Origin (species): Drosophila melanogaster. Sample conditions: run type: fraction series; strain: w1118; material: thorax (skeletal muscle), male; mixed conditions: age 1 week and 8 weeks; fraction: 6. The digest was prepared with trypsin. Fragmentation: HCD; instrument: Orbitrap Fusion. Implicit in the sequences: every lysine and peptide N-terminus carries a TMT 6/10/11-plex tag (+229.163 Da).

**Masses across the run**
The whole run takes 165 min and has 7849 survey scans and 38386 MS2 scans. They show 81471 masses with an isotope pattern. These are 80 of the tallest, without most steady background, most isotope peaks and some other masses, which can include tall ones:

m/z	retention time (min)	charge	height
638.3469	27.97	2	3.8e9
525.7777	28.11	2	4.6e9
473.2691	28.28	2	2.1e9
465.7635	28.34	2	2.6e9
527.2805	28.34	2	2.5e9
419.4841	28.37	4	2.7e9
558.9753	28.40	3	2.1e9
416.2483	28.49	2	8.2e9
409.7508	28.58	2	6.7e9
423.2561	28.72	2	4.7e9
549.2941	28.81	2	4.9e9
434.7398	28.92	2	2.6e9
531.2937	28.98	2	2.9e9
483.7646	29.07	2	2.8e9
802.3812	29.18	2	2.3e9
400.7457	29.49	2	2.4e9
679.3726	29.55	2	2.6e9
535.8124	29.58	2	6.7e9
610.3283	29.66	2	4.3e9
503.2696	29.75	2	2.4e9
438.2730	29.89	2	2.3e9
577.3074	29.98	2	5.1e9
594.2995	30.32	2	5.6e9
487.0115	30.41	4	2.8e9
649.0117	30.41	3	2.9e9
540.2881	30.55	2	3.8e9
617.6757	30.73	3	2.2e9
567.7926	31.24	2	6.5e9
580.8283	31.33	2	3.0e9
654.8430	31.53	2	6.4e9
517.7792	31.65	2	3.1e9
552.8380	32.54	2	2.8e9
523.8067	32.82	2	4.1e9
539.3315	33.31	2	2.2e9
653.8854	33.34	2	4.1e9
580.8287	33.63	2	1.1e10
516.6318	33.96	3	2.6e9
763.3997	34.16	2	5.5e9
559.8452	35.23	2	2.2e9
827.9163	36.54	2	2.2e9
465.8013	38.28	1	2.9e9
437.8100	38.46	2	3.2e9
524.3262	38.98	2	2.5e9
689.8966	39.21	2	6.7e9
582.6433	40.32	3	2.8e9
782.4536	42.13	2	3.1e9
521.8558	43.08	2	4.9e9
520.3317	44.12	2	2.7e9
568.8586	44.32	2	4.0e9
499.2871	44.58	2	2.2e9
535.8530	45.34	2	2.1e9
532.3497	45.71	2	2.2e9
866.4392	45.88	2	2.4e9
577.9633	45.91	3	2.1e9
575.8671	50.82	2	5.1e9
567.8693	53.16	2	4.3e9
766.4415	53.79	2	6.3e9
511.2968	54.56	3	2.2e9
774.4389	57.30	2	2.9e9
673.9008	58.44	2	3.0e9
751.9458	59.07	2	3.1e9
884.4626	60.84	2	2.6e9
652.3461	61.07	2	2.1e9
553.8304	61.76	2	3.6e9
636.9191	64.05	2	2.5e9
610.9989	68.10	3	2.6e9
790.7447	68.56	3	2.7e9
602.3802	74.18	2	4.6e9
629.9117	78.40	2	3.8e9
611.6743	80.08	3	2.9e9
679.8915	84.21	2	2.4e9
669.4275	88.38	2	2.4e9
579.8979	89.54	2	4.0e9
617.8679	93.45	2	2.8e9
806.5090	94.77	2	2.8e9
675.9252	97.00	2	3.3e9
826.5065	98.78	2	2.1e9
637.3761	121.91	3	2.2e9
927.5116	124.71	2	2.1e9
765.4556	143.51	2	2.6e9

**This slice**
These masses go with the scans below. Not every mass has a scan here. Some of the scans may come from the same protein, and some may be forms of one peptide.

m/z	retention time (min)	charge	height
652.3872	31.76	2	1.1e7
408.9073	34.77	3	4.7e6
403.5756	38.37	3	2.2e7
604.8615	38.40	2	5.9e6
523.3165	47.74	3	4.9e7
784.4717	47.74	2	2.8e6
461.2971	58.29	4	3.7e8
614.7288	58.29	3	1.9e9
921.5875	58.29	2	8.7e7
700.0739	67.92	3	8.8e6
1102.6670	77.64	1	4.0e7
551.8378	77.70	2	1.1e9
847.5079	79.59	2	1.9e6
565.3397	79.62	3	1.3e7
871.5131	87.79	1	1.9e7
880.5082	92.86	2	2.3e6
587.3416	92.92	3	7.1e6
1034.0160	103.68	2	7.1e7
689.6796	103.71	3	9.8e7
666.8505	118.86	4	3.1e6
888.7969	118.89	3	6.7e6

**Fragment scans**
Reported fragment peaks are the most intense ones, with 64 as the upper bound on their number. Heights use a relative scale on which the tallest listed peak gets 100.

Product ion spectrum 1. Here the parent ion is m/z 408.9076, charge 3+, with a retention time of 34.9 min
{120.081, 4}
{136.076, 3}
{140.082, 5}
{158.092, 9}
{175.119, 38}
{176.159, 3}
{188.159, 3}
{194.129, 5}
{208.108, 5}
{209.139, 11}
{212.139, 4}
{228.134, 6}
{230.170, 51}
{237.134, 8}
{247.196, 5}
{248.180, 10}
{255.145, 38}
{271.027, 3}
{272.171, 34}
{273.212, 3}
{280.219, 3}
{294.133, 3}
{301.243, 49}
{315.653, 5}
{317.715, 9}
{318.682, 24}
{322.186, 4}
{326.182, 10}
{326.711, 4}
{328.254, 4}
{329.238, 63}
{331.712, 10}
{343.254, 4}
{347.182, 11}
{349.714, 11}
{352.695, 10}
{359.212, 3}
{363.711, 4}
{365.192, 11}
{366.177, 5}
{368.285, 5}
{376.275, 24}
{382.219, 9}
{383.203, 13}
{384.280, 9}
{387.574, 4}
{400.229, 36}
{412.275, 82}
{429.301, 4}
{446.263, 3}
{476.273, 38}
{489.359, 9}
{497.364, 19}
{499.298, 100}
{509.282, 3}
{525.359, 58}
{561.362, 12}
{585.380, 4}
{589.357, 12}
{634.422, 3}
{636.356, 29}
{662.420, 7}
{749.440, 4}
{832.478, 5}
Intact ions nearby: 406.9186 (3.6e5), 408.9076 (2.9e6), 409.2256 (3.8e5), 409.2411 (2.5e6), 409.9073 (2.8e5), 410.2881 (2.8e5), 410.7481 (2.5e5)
What each peak is:
158.092 → y1-NH3+
175.119 → y1+
209.139 → int(HV-CO)
228.134 → int(VQ)
230.170 → cleaved tag
237.134 → int(HV)
255.145 → y2-NH3+
272.171 → y2+
301.243 → a1+
318.682 → y5++
329.238 → b1+
363.711 → b4++
365.192 → int(HVQ)
382.219 → y3-H2O+
383.203 → y3-NH3+
387.574 → precursor-CH4SO+++
400.229 → y3+
412.275 → b2-CH4SO+
476.273 → b2+
499.298 → y4+
525.359 → b3-CH4SO+
561.362 → a3+
589.357 → b3+
636.356 → y5+
662.420 → b4-CH4SO+
749.440 → y6+
832.478 → y7-CH4SO+
Suggested sequence: VM[Oxidation]IHVQPR
Estimated confidence: almost certain, 99%
Next best: -
From: Sorbitol dehydrogenase (Sord1, Q960H1)

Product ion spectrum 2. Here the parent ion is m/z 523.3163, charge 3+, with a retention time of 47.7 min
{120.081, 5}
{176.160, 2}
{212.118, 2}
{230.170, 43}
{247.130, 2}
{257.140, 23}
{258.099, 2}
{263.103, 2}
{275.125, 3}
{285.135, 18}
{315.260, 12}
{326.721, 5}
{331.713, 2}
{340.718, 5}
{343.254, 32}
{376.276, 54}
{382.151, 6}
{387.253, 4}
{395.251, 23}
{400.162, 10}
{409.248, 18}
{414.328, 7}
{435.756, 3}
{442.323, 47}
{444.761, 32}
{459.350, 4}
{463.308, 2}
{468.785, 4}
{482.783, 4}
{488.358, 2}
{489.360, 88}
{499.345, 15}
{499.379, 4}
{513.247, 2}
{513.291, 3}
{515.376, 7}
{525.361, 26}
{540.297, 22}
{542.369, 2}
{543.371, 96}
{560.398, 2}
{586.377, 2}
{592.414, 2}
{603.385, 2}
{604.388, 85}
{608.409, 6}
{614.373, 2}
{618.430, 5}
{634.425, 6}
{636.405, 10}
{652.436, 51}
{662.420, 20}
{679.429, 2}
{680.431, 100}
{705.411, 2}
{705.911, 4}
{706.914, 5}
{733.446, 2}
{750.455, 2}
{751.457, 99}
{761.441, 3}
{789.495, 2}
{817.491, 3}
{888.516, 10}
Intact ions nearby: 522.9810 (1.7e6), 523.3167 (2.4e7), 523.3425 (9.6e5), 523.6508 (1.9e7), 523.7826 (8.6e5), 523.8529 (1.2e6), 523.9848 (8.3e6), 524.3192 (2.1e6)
What each peak is:
120.081 → imm F
230.170 → cleaved tag
247.130 → int(HH-CO)
257.140 → int(HF-CO)
263.103 → int(FD)
275.125 → int(HH)
285.135 → int(HF)
315.260 → a1+
331.713 → b4-H2O++
340.718 → b4++
343.254 → b1+
376.276 → y1+
400.162 → int(HFD)
409.248 → b5++
414.328 → a2+
435.756 → y5-H2O++
442.323 → b2+
444.761 → y5++
482.783 → b6++
489.360 → y2+
513.247 → int(HFDI)
513.291 → y6++
515.376 → a3+
525.361 → b3-H2O+
540.297 → b7++
543.371 → b3+
586.377 → y3-H2O+
604.388 → y3+
652.436 → a4+
662.420 → b4-H2O+
680.431 → b4+
733.446 → y4-H2O+
751.457 → y4+
789.495 → a5+
817.491 → b5+
888.516 → y5+
Suggested sequence: LVTHHFDIK
Estimated confidence: almost certain, 99%
Next best: -
From: Sorbitol dehydrogenase (Sord1, Q960H1)

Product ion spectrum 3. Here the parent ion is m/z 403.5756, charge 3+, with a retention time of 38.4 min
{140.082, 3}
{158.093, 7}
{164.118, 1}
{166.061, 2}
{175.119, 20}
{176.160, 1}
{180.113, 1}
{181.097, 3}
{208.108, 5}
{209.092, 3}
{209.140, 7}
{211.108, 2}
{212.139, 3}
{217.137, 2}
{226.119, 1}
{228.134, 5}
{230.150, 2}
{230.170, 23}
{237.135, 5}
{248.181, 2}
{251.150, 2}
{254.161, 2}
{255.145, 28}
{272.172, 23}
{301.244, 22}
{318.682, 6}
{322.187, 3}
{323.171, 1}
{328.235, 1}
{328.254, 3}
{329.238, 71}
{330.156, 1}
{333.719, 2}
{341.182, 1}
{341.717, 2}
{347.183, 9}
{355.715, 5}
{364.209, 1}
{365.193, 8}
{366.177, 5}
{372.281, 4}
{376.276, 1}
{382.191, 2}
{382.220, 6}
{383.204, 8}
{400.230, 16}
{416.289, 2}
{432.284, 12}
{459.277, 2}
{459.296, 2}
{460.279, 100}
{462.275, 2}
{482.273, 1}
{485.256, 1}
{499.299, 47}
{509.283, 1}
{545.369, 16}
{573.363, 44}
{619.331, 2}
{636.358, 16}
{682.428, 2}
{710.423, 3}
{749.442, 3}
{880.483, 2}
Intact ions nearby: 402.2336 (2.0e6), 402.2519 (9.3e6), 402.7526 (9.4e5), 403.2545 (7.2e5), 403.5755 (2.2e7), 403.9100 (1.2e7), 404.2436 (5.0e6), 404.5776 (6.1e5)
Compared with scan 1, the neutral mass is about 16.00 Da lighter. Recurring here: that scan's b1+, y1+, y2+, y3+, y4+, y5+, y5++ and y6+. Moved by the same mass, divided by the ion's charge: that scan's b2+ to 460.279, b3+ to 573.363, b4++ to 355.715.
What each peak is:
158.093 → y1-NH3+
175.119 → y1+
209.140 → int(HV-CO)
226.119 → int(QP)
228.134 → int(VQ)
230.170 → cleaved tag
237.135 → int(HV)
251.150 → int(IH)
254.161 → y2-H2O+
255.145 → y2-NH3+
272.172 → y2+
301.244 → a1+
318.682 → y5++
329.238 → b1+
355.715 → b4++
365.193 → int(HVQ)
382.191 → int(MIH)
382.220 → y3-H2O+
383.204 → y3-NH3+
400.230 → y3+
432.284 → a2+
460.279 → b2+
482.273 → y4-NH3+
499.299 → y4+
545.369 → a3+
573.363 → b3+
619.331 → y5-NH3+
636.358 → y5+
682.428 → a4+
710.423 → b4+
749.442 → y6+
880.483 → y7+
Suggested sequence: VMIHVQPR
Estimated confidence: almost certain, 99%
Next best: -
From: Sorbitol dehydrogenase (Sord1, Q960H1)

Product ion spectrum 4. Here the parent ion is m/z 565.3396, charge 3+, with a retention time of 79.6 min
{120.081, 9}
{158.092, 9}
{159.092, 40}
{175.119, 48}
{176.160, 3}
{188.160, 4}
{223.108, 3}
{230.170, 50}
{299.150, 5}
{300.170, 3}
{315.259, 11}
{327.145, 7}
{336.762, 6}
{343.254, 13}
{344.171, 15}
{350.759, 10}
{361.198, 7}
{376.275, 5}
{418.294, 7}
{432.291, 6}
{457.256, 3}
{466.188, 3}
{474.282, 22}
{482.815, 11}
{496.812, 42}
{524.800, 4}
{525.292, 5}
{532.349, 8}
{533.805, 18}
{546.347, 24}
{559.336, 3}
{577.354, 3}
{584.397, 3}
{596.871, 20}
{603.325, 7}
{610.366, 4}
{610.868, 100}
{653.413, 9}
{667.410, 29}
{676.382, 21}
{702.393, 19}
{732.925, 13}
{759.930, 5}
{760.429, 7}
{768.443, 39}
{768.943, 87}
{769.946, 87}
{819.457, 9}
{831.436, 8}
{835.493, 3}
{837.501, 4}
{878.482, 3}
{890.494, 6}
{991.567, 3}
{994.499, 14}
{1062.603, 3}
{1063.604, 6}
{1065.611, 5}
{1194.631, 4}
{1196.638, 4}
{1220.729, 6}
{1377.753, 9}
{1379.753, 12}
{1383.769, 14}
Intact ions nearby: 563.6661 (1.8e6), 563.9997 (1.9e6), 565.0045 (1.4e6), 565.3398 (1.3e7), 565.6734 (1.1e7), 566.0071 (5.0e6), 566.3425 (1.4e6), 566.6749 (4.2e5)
What each peak is:
158.092 → y1-NH3+
159.092 → imm W
175.119 → y1+
230.170 → cleaved tag
300.170 → int(LW)
315.259 → a1+
343.254 → b1+
344.171 → y2-NH3+
350.759 → b2++
361.198 → y2+
432.291 → b3++
457.256 → y3-NH3+
474.282 → y3+
496.812 → b4++
546.347 → b5++
559.336 → precursor-H2O+++
603.325 → y4+
610.868 → b6++
667.410 → b7++
676.382 → y8++
702.393 → y5+
831.436 → y6+
994.499 → y7+
1220.729 → b6+
Suggested sequence: IKYEVELWR
Estimated confidence: almost certain, 99%
Next best: -
From: RE14195p (Dmel\CG6225, Q9VG44)

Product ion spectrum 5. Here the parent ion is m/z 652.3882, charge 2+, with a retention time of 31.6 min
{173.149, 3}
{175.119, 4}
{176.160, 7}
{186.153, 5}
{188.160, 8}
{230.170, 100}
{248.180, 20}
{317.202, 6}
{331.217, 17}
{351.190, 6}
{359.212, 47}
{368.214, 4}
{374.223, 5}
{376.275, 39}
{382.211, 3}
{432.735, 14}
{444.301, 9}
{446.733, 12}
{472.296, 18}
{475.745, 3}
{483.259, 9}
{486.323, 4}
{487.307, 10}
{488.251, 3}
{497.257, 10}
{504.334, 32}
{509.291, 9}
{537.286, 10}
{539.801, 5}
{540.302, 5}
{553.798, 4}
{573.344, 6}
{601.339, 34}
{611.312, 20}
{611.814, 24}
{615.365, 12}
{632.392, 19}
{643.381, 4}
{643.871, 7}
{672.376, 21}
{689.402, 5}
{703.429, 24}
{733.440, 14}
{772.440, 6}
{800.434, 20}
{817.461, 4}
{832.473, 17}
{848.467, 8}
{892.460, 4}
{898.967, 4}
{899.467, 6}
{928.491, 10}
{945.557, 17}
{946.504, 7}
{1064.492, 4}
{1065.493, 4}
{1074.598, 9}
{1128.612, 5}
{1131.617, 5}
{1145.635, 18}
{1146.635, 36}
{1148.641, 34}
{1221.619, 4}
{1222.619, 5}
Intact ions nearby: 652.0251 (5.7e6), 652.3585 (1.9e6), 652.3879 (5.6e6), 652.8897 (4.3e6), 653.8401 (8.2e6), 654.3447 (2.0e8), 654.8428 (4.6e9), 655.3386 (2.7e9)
What each peak is:
230.170 → cleaved tag
331.217 → a1+
359.212 → b1+
376.275 → y1+
444.301 → a2+
472.296 → b2+
486.323 → y2-H2O+
487.307 → y2-NH3+
504.334 → y2+
573.344 → a3+
601.339 → b3+
615.365 → y3-NH3+
632.392 → y3+
643.381 → precursor-H2O++
643.871 → precursor-NH3++
672.376 → b4+
703.429 → y4+
772.440 → a5+
800.434 → b5+
832.473 → y5+
928.491 → b6+
945.557 → y6+
Suggested sequence: EIEAQQK
Estimated confidence: highly likely, 90%
Next best: -
From: ATP synthase F(0) complex subunit e, mitochondrial (ATPsynE, O77134)

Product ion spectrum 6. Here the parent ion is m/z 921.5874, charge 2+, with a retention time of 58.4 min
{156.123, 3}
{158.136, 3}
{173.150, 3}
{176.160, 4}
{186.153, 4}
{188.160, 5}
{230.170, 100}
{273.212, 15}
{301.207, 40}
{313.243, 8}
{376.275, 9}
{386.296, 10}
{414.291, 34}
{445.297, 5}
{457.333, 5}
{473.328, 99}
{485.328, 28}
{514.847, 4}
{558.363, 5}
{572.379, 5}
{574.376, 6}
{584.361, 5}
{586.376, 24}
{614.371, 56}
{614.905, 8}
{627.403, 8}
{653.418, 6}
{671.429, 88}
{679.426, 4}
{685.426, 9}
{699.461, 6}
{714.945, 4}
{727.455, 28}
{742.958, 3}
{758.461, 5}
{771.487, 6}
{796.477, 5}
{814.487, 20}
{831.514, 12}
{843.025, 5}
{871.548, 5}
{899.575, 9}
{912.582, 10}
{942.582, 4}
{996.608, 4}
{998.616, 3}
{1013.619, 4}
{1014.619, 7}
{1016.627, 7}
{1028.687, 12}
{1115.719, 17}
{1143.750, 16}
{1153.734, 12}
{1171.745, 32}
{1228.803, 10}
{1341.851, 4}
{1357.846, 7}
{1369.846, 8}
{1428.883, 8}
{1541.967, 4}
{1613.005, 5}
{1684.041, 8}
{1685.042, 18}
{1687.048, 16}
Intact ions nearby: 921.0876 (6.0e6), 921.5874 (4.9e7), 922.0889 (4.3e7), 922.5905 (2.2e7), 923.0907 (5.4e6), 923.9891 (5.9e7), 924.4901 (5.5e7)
What each peak is:
230.170 → cleaved tag
273.212 → a1+
301.207 → b1+
376.275 → y1+
386.296 → a2+
414.291 → b2+
445.297 → int(SK)
457.333 → a3+
473.328 → y2+
485.328 → b3+
514.847 → y5++
558.363 → y6++
574.376 → y3+
586.376 → b7++
614.371 → b4+
614.905 → y7++
653.418 → y4-H2O+
671.429 → y4+
679.426 → y8++
685.426 → b9++
699.461 → a5+
714.945 → y9++
727.455 → b5+
771.487 → y10++
796.477 → b6-H2O+
814.487 → b6+
912.582 → precursor-H2O++
1028.687 → y5+
1115.719 → y6+
1143.750 → a7+
1153.734 → b7-H2O+
1171.745 → b7+
1228.803 → y7+
1341.851 → a9+
1357.846 → y8+
1369.846 → b9+
1428.883 → y9+
1541.967 → y10+
Suggested sequence: ALAELSKPTPK
Estimated confidence: almost certain, 99%
Next best: -
From: ATP synthase F(0) complex subunit e, mitochondrial (ATPsynE, O77134)

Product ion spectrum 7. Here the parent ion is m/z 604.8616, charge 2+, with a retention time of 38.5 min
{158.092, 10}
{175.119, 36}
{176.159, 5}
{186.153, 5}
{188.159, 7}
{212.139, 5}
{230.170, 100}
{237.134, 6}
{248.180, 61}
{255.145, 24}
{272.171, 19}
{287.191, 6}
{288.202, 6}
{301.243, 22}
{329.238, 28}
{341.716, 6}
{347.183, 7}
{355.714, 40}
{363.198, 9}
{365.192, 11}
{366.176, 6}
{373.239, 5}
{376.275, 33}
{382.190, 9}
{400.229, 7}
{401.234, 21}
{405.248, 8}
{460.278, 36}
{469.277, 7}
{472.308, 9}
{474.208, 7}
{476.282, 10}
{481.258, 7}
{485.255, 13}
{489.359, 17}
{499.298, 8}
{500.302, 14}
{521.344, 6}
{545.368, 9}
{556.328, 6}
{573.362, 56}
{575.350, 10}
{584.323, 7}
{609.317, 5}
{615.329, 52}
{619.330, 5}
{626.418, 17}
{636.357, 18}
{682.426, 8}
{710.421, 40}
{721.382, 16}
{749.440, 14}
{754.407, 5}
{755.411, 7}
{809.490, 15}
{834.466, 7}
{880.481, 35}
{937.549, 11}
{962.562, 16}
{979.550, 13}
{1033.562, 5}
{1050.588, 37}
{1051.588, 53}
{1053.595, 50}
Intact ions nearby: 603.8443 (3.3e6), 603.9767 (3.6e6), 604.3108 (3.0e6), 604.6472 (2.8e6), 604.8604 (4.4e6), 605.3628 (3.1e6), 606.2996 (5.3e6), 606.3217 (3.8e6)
Same neutral mass as scan 3, at another charge and at about the same time. The peaks in common include scan 3's b4++, y1+, y2+, y3+, y4+, y5+, y6+ and y7+.
What each peak is:
158.092 → y1-NH3+
175.119 → y1+
230.170 → cleaved tag
255.145 → y2-NH3+
272.171 → y2+
301.243 → a1+
329.238 → b1+
355.714 → b4++
365.192 → int(HVQ)
382.190 → int(MIH)
400.229 → y3+
405.248 → b5++
460.278 → b2+
469.277 → b6++
481.258 → int(MIHV)
499.298 → y4+
545.368 → a3+
573.362 → b3+
619.330 → y5-NH3+
636.357 → y5+
682.426 → a4+
710.421 → b4+
749.440 → y6+
809.490 → b5+
880.481 → y7+
937.549 → b6+
Suggested sequence: VMIHVQPR
Estimated confidence: almost certain, 99%
Next best: -
From: Sorbitol dehydrogenase (Sord1, Q960H1)

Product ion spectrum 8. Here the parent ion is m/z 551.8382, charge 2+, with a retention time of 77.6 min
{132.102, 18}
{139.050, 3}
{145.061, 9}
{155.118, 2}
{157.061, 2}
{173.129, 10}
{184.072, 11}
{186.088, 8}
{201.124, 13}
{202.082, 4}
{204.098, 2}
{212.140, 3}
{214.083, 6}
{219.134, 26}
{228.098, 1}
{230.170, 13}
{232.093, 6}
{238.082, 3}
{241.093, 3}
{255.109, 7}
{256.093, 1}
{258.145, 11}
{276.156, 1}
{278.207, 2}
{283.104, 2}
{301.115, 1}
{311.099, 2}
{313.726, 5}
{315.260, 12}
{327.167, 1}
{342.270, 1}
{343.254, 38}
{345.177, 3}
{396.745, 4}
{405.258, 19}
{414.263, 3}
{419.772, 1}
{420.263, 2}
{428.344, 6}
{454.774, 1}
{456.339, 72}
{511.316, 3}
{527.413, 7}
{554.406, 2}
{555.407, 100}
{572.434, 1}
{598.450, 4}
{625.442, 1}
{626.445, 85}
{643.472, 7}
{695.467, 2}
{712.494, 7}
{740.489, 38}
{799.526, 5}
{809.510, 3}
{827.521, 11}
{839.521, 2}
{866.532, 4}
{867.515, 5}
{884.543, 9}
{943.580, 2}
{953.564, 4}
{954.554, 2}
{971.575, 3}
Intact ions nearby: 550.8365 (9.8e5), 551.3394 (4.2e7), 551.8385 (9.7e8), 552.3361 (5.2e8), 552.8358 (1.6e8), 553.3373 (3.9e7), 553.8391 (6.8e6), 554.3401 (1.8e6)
What each peak is:
132.102 → y1+
145.061 → int(SG)
184.072 → int(NS-H2O)
186.088 → int(AN)
201.124 → y2-H2O+
202.082 → int(NS)
214.083 → int(SGS-H2O)
219.134 → y2+
230.170 → cleaved tag
232.093 → int(SGS)
258.145 → y3-H2O+
276.156 → y3+
315.260 → a1+
343.254 → b1+
345.177 → y4-H2O+
428.344 → a2+
456.339 → b2+
527.413 → a3+
555.407 → b3+
598.450 → a4+
626.445 → b4+
712.494 → a5+
740.489 → b5+
799.526 → a6+
809.510 → b6-H2O+
827.521 → b6+
866.532 → b7-H2O+
867.515 → b7-NH3+
884.543 → b7+
943.580 → a8+
953.564 → b8-H2O+
954.554 → b8-NH3+
971.575 → b8+
Suggested sequence: IIVANSGSL
Estimated confidence: almost certain, 99%
Next best: -
From: Peptidyl-prolyl cis-trans isomerase (Cyp1, P25007)

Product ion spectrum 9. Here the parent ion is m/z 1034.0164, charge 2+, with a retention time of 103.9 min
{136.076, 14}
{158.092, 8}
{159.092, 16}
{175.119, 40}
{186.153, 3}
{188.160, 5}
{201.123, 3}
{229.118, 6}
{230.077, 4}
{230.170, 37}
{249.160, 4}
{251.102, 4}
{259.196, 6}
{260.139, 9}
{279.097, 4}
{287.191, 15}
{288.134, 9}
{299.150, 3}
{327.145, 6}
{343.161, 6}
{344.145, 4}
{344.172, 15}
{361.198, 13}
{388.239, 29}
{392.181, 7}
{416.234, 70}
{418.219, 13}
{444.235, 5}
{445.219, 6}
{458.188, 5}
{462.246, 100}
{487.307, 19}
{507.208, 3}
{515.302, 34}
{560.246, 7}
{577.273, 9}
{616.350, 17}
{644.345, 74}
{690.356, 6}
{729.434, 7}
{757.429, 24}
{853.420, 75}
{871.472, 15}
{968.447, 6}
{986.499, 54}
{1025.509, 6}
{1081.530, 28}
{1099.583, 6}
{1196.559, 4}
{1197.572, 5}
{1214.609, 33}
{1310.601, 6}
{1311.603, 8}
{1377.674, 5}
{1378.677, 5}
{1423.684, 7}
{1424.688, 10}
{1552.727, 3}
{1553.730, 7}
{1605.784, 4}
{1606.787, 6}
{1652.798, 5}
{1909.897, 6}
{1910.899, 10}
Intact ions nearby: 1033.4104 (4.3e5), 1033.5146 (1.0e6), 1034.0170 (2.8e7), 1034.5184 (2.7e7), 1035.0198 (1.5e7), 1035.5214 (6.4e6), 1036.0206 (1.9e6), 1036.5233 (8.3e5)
What each peak is:
136.076 → imm Y
158.092 → y1-NH3+
159.092 → imm W
175.119 → y1+
201.123 → int(EV-CO)
229.118 → int(EV)
230.077 → int(ND)
230.170 → cleaved tag
251.102 → int(DY-CO)
259.196 → a1+
260.139 → int(TW-CO)
279.097 → int(DY)
287.191 → b1+
288.134 → int(TW)
343.161 → int(LND)
344.145 → int(DID)
344.172 → y2-NH3+
361.198 → y2+
388.239 → a2+
392.181 → int(IDY)
416.234 → b2+
444.235 → y3-H2O+
445.219 → y3-NH3+
458.188 → int(NDID)
462.246 → y3+
487.307 → a3+
507.208 → int(DIDY)
515.302 → b3+
560.246 → y4-NH3+
577.273 → y4+
616.350 → a4+
644.345 → b4+
690.356 → y5+
729.434 → a5+
757.429 → b5+
853.420 → y6+
871.472 → b6+
968.447 → y7+
986.499 → b7+
1025.509 → precursor-NH3++
1081.530 → y8+
1099.583 → b8+
1196.559 → y9+
1197.572 → b9-NH3+
1214.609 → b9+
1310.601 → y10+
1311.603 → y10+ iso1
1377.674 → b10+
1378.677 → b10+ iso1
1423.684 → y11+
1424.688 → y11+ iso1
1552.727 → y12+
1605.784 → b12+
1606.787 → b12+ iso1
Suggested sequence: GEVELNDIDYLDTWR
Estimated confidence: almost certain, 99%
Next best: -
From: IP10737p (BcDNA:GH10614, Q4V403)

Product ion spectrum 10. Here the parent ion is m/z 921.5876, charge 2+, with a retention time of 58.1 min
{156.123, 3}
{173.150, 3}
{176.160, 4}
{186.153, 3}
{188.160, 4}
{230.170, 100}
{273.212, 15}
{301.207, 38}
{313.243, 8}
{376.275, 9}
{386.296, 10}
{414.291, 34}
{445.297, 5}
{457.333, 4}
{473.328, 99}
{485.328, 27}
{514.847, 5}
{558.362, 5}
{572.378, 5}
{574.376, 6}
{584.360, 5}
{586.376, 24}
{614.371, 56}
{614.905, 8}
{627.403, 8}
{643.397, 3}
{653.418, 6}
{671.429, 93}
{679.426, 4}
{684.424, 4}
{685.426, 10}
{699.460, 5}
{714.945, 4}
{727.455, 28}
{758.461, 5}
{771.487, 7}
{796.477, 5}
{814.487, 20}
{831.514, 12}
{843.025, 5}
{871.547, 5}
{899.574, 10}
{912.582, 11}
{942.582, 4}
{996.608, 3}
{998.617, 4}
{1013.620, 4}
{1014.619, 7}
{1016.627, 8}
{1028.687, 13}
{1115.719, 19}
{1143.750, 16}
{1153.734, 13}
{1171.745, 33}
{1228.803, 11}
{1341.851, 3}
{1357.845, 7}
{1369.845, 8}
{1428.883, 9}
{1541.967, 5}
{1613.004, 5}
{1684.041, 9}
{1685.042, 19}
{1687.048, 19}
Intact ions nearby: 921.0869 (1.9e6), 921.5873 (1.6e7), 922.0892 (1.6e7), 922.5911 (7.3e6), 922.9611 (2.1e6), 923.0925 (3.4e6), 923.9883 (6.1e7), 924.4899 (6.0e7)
Same precursor as scan 6 and at about the same time. The peaks in common include scan 6's y7+, y7++, y8+, y8++, y9+, y9++, y10+ and y10++.
What each peak is:
230.170 → cleaved tag
273.212 → a1+
301.207 → b1+
376.275 → y1+
386.296 → a2+
414.291 → b2+
445.297 → int(SK)
457.333 → a3+
473.328 → y2+
485.328 → b3+
514.847 → y5++
558.362 → y6++
574.376 → y3+
586.376 → b7++
614.371 → b4+
614.905 → y7++
643.397 → int(SKPT)
653.418 → y4-H2O+
671.429 → y4+
679.426 → y8++
685.426 → b9++
699.460 → a5+
714.945 → y9++
727.455 → b5+
771.487 → y10++
796.477 → b6-H2O+
814.487 → b6+
912.582 → precursor-H2O++
1028.687 → y5+
1115.719 → y6+
1143.750 → a7+
1153.734 → b7-H2O+
1171.745 → b7+
1228.803 → y7+
1341.851 → a9+
1357.845 → y8+
1369.845 → b9+
1428.883 → y9+
1541.967 → y10+
Suggested sequence: ALAELSKPTPK
Estimated confidence: almost certain, 99%
Next best: -
From: ATP synthase F(0) complex subunit e, mitochondrial (ATPsynE, O77134)

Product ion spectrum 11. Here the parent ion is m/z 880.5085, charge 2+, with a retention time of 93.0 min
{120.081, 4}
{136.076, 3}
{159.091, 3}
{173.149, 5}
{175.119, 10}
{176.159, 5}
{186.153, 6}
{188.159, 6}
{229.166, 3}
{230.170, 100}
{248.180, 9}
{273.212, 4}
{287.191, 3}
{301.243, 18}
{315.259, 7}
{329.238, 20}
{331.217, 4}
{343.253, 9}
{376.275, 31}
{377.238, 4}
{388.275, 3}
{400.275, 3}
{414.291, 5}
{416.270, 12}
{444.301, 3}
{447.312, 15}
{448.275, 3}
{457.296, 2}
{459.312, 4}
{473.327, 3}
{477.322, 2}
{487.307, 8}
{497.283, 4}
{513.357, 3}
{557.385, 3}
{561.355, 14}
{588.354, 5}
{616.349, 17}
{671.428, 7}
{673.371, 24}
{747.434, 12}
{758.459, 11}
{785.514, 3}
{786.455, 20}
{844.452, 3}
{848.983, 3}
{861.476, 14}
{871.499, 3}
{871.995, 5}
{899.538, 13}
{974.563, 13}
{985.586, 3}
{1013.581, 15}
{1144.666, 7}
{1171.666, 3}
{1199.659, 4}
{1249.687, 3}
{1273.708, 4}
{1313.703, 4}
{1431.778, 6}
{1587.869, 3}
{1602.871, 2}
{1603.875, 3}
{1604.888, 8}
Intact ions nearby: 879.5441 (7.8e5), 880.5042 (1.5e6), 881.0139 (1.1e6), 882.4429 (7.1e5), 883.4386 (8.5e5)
What each peak is:
159.091 → imm W
230.170 → cleaved tag
301.243 → a1+
329.238 → b1+
376.275 → y1+
388.275 → a2+
416.270 → b2+
447.312 → y2+
459.312 → a3+
487.307 → b3+
561.355 → y3+
588.354 → a4+
616.349 → b4+
673.371 → b5+
747.434 → y4+
758.459 → a6+
786.455 → b6+
844.452 → y5-NH3+
861.476 → y5+
871.499 → precursor-H2O++
871.995 → precursor-NH3++
899.538 → b7+
974.563 → y6+
985.586 → a8+
1013.581 → b8+
1144.666 → y8+
1171.666 → a9+
1199.659 → b9+
1273.708 → y9+
1313.703 → b10+
1431.778 → y11+
Suggested sequence: VSAEGILNWNAK
Estimated confidence: almost certain, 99%
Next best: -
From: LD06441p (mRpS35, Q9VZX6)

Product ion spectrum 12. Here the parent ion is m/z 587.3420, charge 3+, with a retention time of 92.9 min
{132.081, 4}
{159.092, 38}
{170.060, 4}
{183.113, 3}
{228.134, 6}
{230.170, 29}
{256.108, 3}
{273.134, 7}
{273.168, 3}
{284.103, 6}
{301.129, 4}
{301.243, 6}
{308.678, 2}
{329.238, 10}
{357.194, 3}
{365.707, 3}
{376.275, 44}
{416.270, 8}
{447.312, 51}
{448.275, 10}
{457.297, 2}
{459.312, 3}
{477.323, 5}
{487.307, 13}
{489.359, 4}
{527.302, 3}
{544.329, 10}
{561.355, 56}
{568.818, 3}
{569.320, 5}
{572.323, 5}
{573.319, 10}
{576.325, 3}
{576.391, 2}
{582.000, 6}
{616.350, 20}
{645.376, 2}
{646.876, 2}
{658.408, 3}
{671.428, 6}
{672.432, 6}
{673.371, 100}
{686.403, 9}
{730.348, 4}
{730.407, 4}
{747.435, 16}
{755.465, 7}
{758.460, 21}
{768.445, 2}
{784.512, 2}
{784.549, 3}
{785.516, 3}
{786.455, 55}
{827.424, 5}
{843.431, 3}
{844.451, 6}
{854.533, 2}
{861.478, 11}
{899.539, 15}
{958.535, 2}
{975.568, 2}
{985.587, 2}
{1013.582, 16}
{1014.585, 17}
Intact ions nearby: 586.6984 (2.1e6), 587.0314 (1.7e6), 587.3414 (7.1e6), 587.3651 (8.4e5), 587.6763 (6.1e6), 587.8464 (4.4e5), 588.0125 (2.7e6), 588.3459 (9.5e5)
The same neutral mass as scan 11, at another charge and at about the same time. The peaks in common include that scan's b6+, b7+, b8+, y1+, y2+, y3+, y4+ and y5+.
What each peak is:
159.092 → imm W
228.134 → int(LN)
230.170 → cleaved tag
273.134 → int(NW-CO)
301.129 → int(NW)
301.243 → a1+
329.238 → b1+
365.707 → y4-NH3++
376.275 → y1+
416.270 → b2+
447.312 → y2+
459.312 → a3+
487.307 → b3+
544.329 → y7++
561.355 → y3+
616.350 → b4+
645.376 → a5+
673.371 → b5+
730.407 → y4-NH3+
747.435 → y4+
758.460 → a6+
768.445 → b6-H2O+
786.455 → b6+
844.451 → y5-NH3+
861.478 → y5+
899.539 → b7+
985.587 → a8+
1013.582 → b8+
1014.585 → b8+ iso1
Suggested sequence: VSAEGILNWNAK
Estimated confidence: almost certain, 99%
Next best: -
From: LD06441p (mRpS35, Q9VZX6)

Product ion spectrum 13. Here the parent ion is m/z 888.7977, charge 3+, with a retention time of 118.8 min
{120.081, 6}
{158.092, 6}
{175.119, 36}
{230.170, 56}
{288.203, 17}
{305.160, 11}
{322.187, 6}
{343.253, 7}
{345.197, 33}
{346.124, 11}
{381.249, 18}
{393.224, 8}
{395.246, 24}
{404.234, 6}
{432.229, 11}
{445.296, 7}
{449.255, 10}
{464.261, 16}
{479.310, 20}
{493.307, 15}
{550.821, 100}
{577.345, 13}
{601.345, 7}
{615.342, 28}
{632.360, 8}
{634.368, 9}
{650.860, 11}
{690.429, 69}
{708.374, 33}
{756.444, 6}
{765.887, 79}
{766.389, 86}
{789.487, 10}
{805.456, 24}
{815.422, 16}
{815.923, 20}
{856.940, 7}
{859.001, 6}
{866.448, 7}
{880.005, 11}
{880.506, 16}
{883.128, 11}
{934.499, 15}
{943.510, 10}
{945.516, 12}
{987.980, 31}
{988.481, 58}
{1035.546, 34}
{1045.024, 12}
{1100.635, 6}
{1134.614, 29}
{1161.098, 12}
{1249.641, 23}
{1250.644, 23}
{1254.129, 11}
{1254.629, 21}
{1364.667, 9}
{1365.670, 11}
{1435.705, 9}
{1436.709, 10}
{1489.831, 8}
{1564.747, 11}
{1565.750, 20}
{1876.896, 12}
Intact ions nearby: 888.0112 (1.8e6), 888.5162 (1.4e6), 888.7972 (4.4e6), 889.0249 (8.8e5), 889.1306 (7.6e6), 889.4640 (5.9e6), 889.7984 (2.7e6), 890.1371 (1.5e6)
What each peak is:
120.081 → imm F
158.092 → y1-NH3+
175.119 → y1+
230.170 → cleaved tag
305.160 → y2-NH3+
322.187 → y2+
345.197 → b1+
346.124 → int(TED)
393.224 → y3+
395.246 → b3++
404.234 → a2+
432.229 → b2+
445.296 → int(SK)
464.261 → y4+
493.307 → b5++
550.821 → b6++
577.345 → y5+
615.342 → b7++
650.860 → b8++
690.429 → y6+
708.374 → b9++
765.887 → b10++
766.389 → b10++ iso1
789.487 → b3+
805.456 → y7+
815.422 → b11++
815.923 → b11++ iso1
856.940 → b12-H2O++
883.128 → precursor-NH3+++
934.499 → y8+
987.980 → b14++
988.481 → b14++ iso1
1035.546 → y9+
1100.635 → b6+
1134.614 → y10+
1249.641 → y11+
1250.644 → y11+ iso1
1364.667 → y12+
1365.670 → y12+ iso1
1435.705 → y13+
1436.709 → y13+ iso1
1564.747 → y14+
1565.750 → y14+ iso1
Suggested sequence: DSKPVDEADDVTEDLIAAFR
Estimated confidence: almost certain, 99%
Next best: -
From: Calcium-binding protein E63-1 (Eip63F-1, P48593)

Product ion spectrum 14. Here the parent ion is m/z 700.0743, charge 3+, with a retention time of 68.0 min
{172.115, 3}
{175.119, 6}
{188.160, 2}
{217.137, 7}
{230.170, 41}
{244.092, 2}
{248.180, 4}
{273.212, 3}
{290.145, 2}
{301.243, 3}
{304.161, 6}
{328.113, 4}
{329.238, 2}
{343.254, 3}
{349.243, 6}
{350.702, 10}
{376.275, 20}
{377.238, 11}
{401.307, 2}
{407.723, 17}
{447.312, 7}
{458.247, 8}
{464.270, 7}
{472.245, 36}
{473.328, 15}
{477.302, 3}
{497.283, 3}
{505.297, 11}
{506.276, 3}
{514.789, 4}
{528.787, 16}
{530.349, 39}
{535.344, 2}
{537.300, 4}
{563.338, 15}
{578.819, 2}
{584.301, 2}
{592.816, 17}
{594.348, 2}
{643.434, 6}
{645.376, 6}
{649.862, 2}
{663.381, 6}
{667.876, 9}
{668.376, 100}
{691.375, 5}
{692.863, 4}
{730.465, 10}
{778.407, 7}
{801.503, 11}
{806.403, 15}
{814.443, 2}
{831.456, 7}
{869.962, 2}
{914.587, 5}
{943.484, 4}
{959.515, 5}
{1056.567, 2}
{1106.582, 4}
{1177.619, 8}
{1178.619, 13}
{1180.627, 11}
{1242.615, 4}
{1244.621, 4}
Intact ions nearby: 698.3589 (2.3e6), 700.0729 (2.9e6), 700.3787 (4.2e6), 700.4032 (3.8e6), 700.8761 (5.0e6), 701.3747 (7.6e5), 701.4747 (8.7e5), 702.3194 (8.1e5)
What each peak is:
230.170 → cleaved tag
273.212 → a1+
350.702 → b4++
376.275 → y1+
407.723 → b5++
464.270 → b2+
472.245 → b6++
473.328 → y2+
528.787 → b7++
530.349 → y3+
535.344 → a3+
563.338 → b3+
584.301 → b8-NH3++
592.816 → b8++
643.434 → y4+
730.465 → y5+
801.503 → y6+
814.443 → b5+
914.587 → y7+
943.484 → b6+
1056.567 → b7+
Suggested sequence: AYVHNELQIASIGPK
Estimated confidence: almost certain, 99%
Next best: -
From: NADH-ubiquinone oxidoreductase 75 kDa subunit, mitochondrial (ND-75, Q94511)

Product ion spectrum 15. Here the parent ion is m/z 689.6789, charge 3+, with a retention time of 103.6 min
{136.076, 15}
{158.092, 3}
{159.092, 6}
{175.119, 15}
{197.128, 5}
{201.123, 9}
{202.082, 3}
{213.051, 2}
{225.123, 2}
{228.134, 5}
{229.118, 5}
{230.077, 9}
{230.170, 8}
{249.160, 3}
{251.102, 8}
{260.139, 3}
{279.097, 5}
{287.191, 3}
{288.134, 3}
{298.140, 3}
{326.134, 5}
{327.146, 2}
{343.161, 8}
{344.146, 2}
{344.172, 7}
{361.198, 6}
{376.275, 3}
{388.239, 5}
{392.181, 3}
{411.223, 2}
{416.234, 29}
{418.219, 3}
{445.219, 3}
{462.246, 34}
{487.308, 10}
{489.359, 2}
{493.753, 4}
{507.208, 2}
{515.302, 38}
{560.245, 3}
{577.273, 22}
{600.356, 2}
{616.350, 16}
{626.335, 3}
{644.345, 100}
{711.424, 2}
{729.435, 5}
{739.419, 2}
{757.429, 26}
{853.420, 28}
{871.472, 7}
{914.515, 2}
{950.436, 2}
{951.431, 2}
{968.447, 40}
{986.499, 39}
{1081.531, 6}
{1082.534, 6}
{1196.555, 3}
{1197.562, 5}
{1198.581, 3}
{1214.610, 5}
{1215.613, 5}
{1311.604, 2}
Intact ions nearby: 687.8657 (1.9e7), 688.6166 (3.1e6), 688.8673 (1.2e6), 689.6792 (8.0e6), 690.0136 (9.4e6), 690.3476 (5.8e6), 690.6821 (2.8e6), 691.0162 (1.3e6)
The same neutral mass as scan 9, in a different charge state and at about the same time. The peaks in common include that scan's y1+, y2+, y3+, y4+, y6+, y7+, y8+ and y9+.
What each peak is:
136.076 → imm Y
158.092 → y1-NH3+
159.092 → imm W
175.119 → y1+
201.123 → int(EV-CO)
202.082 → int(ND-CO)
228.134 → int(LN)
229.118 → int(EV)
230.077 → int(ND)
230.170 → cleaved tag
251.102 → int(DY-CO)
260.139 → int(TW-CO)
279.097 → int(DY)
287.191 → b1+
288.134 → int(TW)
343.161 → int(LND)
344.146 → int(DID)
344.172 → y2-NH3+
361.198 → y2+
388.239 → a2+
392.181 → int(IDY)
416.234 → b2+
445.219 → y3-NH3+
462.246 → y3+
487.308 → a3+
507.208 → int(DIDY)
515.302 → b3+
560.245 → y4-NH3+
577.273 → y4+
616.350 → a4+
626.335 → b4-H2O+
644.345 → b4+
729.435 → a5+
739.419 → b5-H2O+
757.429 → b5+
853.420 → y6+
871.472 → b6+
950.436 → y7-H2O+
968.447 → y7+
986.499 → b7+
1081.531 → y8+
1082.534 → y8+ iso1
1196.555 → y9+
1214.610 → b9+
1215.613 → b9+ iso1
Suggested sequence: GEVELNDIDYLDTWR
Estimated confidence: almost certain, 99%
Next best: -
From: IP10737p (BcDNA:GH10614, Q4V403)

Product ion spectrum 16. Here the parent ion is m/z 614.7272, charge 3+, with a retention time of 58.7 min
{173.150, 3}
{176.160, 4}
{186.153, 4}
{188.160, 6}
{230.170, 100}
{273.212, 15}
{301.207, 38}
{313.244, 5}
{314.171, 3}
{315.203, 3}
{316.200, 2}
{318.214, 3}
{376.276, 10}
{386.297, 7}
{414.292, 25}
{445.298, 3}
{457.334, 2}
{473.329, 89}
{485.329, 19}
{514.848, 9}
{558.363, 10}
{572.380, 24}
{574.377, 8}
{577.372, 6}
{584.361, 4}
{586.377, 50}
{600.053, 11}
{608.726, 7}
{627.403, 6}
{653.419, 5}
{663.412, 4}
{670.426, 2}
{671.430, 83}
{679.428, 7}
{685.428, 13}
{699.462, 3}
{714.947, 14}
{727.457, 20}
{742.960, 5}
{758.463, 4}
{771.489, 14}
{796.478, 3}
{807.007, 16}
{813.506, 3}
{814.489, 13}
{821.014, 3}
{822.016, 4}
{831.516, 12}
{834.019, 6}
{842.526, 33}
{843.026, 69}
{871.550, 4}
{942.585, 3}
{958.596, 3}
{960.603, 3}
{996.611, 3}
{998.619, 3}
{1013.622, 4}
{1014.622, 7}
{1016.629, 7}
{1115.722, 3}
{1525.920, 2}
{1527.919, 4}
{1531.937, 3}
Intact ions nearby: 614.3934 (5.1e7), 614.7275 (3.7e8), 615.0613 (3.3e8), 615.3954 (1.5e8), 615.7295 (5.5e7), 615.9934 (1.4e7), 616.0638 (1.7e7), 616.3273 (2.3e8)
Same neutral mass as scan 6, at another charge and at about the same time. Recurring here: that scan's y3+, y4+, y5++, y6+, y6++, y8++, y9++ and y10++.
What each peak is:
230.170 → cleaved tag
273.212 → a1+
301.207 → b1+
314.171 → int(LAE)
376.276 → y1+
386.297 → a2+
414.292 → b2+
445.298 → int(SK)
457.334 → a3+
473.329 → y2+
485.329 → b3+
514.848 → y5++
558.363 → y6++
574.377 → y3+
577.372 → b7-H2O++
586.377 → b7++
608.726 → precursor-H2O+++
653.419 → y4-H2O+
670.426 → y8-H2O++
671.430 → y4+
679.428 → y8++
685.428 → b9++
699.462 → a5+
714.947 → y9++
727.457 → b5+
771.489 → y10++
796.478 → b6-H2O+
814.489 → b6+
1115.722 → y6+
Suggested sequence: ALAELSKPTPK
Estimated confidence: almost certain, 99%
Next best: -
From: ATP synthase F(0) complex subunit e, mitochondrial (ATPsynE, O77134)

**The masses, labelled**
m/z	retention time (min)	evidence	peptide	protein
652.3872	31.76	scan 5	EIEAQQK	ATPsynE
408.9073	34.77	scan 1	VM[Oxidation]IHVQPR	Sord1
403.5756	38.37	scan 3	VMIHVQPR	Sord1
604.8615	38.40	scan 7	VMIHVQPR	Sord1
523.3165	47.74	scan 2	LVTHHFDIK	Sord1
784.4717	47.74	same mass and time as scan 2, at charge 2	LVTHHFDIK	Sord1
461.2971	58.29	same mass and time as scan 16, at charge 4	ALAELSKPTPK	ATPsynE
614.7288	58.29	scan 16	ALAELSKPTPK	ATPsynE
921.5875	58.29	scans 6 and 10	ALAELSKPTPK	ATPsynE
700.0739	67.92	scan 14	AYVHNELQIASIGPK	ND-75
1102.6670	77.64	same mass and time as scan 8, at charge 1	IIVANSGSL	Cyp1
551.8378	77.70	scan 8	IIVANSGSL	Cyp1
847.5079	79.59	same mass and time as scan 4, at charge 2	IKYEVELWR	RE14195p (Q9VG44)
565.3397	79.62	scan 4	IKYEVELWR	RE14195p (Q9VG44)
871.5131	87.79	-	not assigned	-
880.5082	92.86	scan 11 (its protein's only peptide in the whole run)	VSAEGILNWNAK	mRpS35 (rests on one peptide)
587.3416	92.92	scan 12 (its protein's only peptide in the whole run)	VSAEGILNWNAK	mRpS35 (rests on one peptide)
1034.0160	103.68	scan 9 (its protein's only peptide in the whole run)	GEVELNDIDYLDTWR	IP10737p (Q4V403) (rests on one peptide)
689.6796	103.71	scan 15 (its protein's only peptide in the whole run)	GEVELNDIDYLDTWR	IP10737p (Q4V403) (rests on one peptide)
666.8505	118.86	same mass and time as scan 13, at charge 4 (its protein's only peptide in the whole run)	DSKPVDEADDVTEDLIAAFR	Eip63F-1 (rests on one peptide)
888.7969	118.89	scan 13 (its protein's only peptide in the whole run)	DSKPVDEADDVTEDLIAAFR	Eip63F-1 (rests on one peptide)

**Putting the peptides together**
- Scans 1, 2, 3 and 7: 2 peptides of Sorbitol dehydrogenase (Sord1, Q960H1). These scans cover residues 318-326 and 345-352 of its 360 residues.
- Scans 5, 6, 10 and 16: 2 peptides of ATP synthase F(0) complex subunit e, mitochondrial (ATPsynE, O77134). These scans cover residues 43-49 and 70-80 of its 81 residues.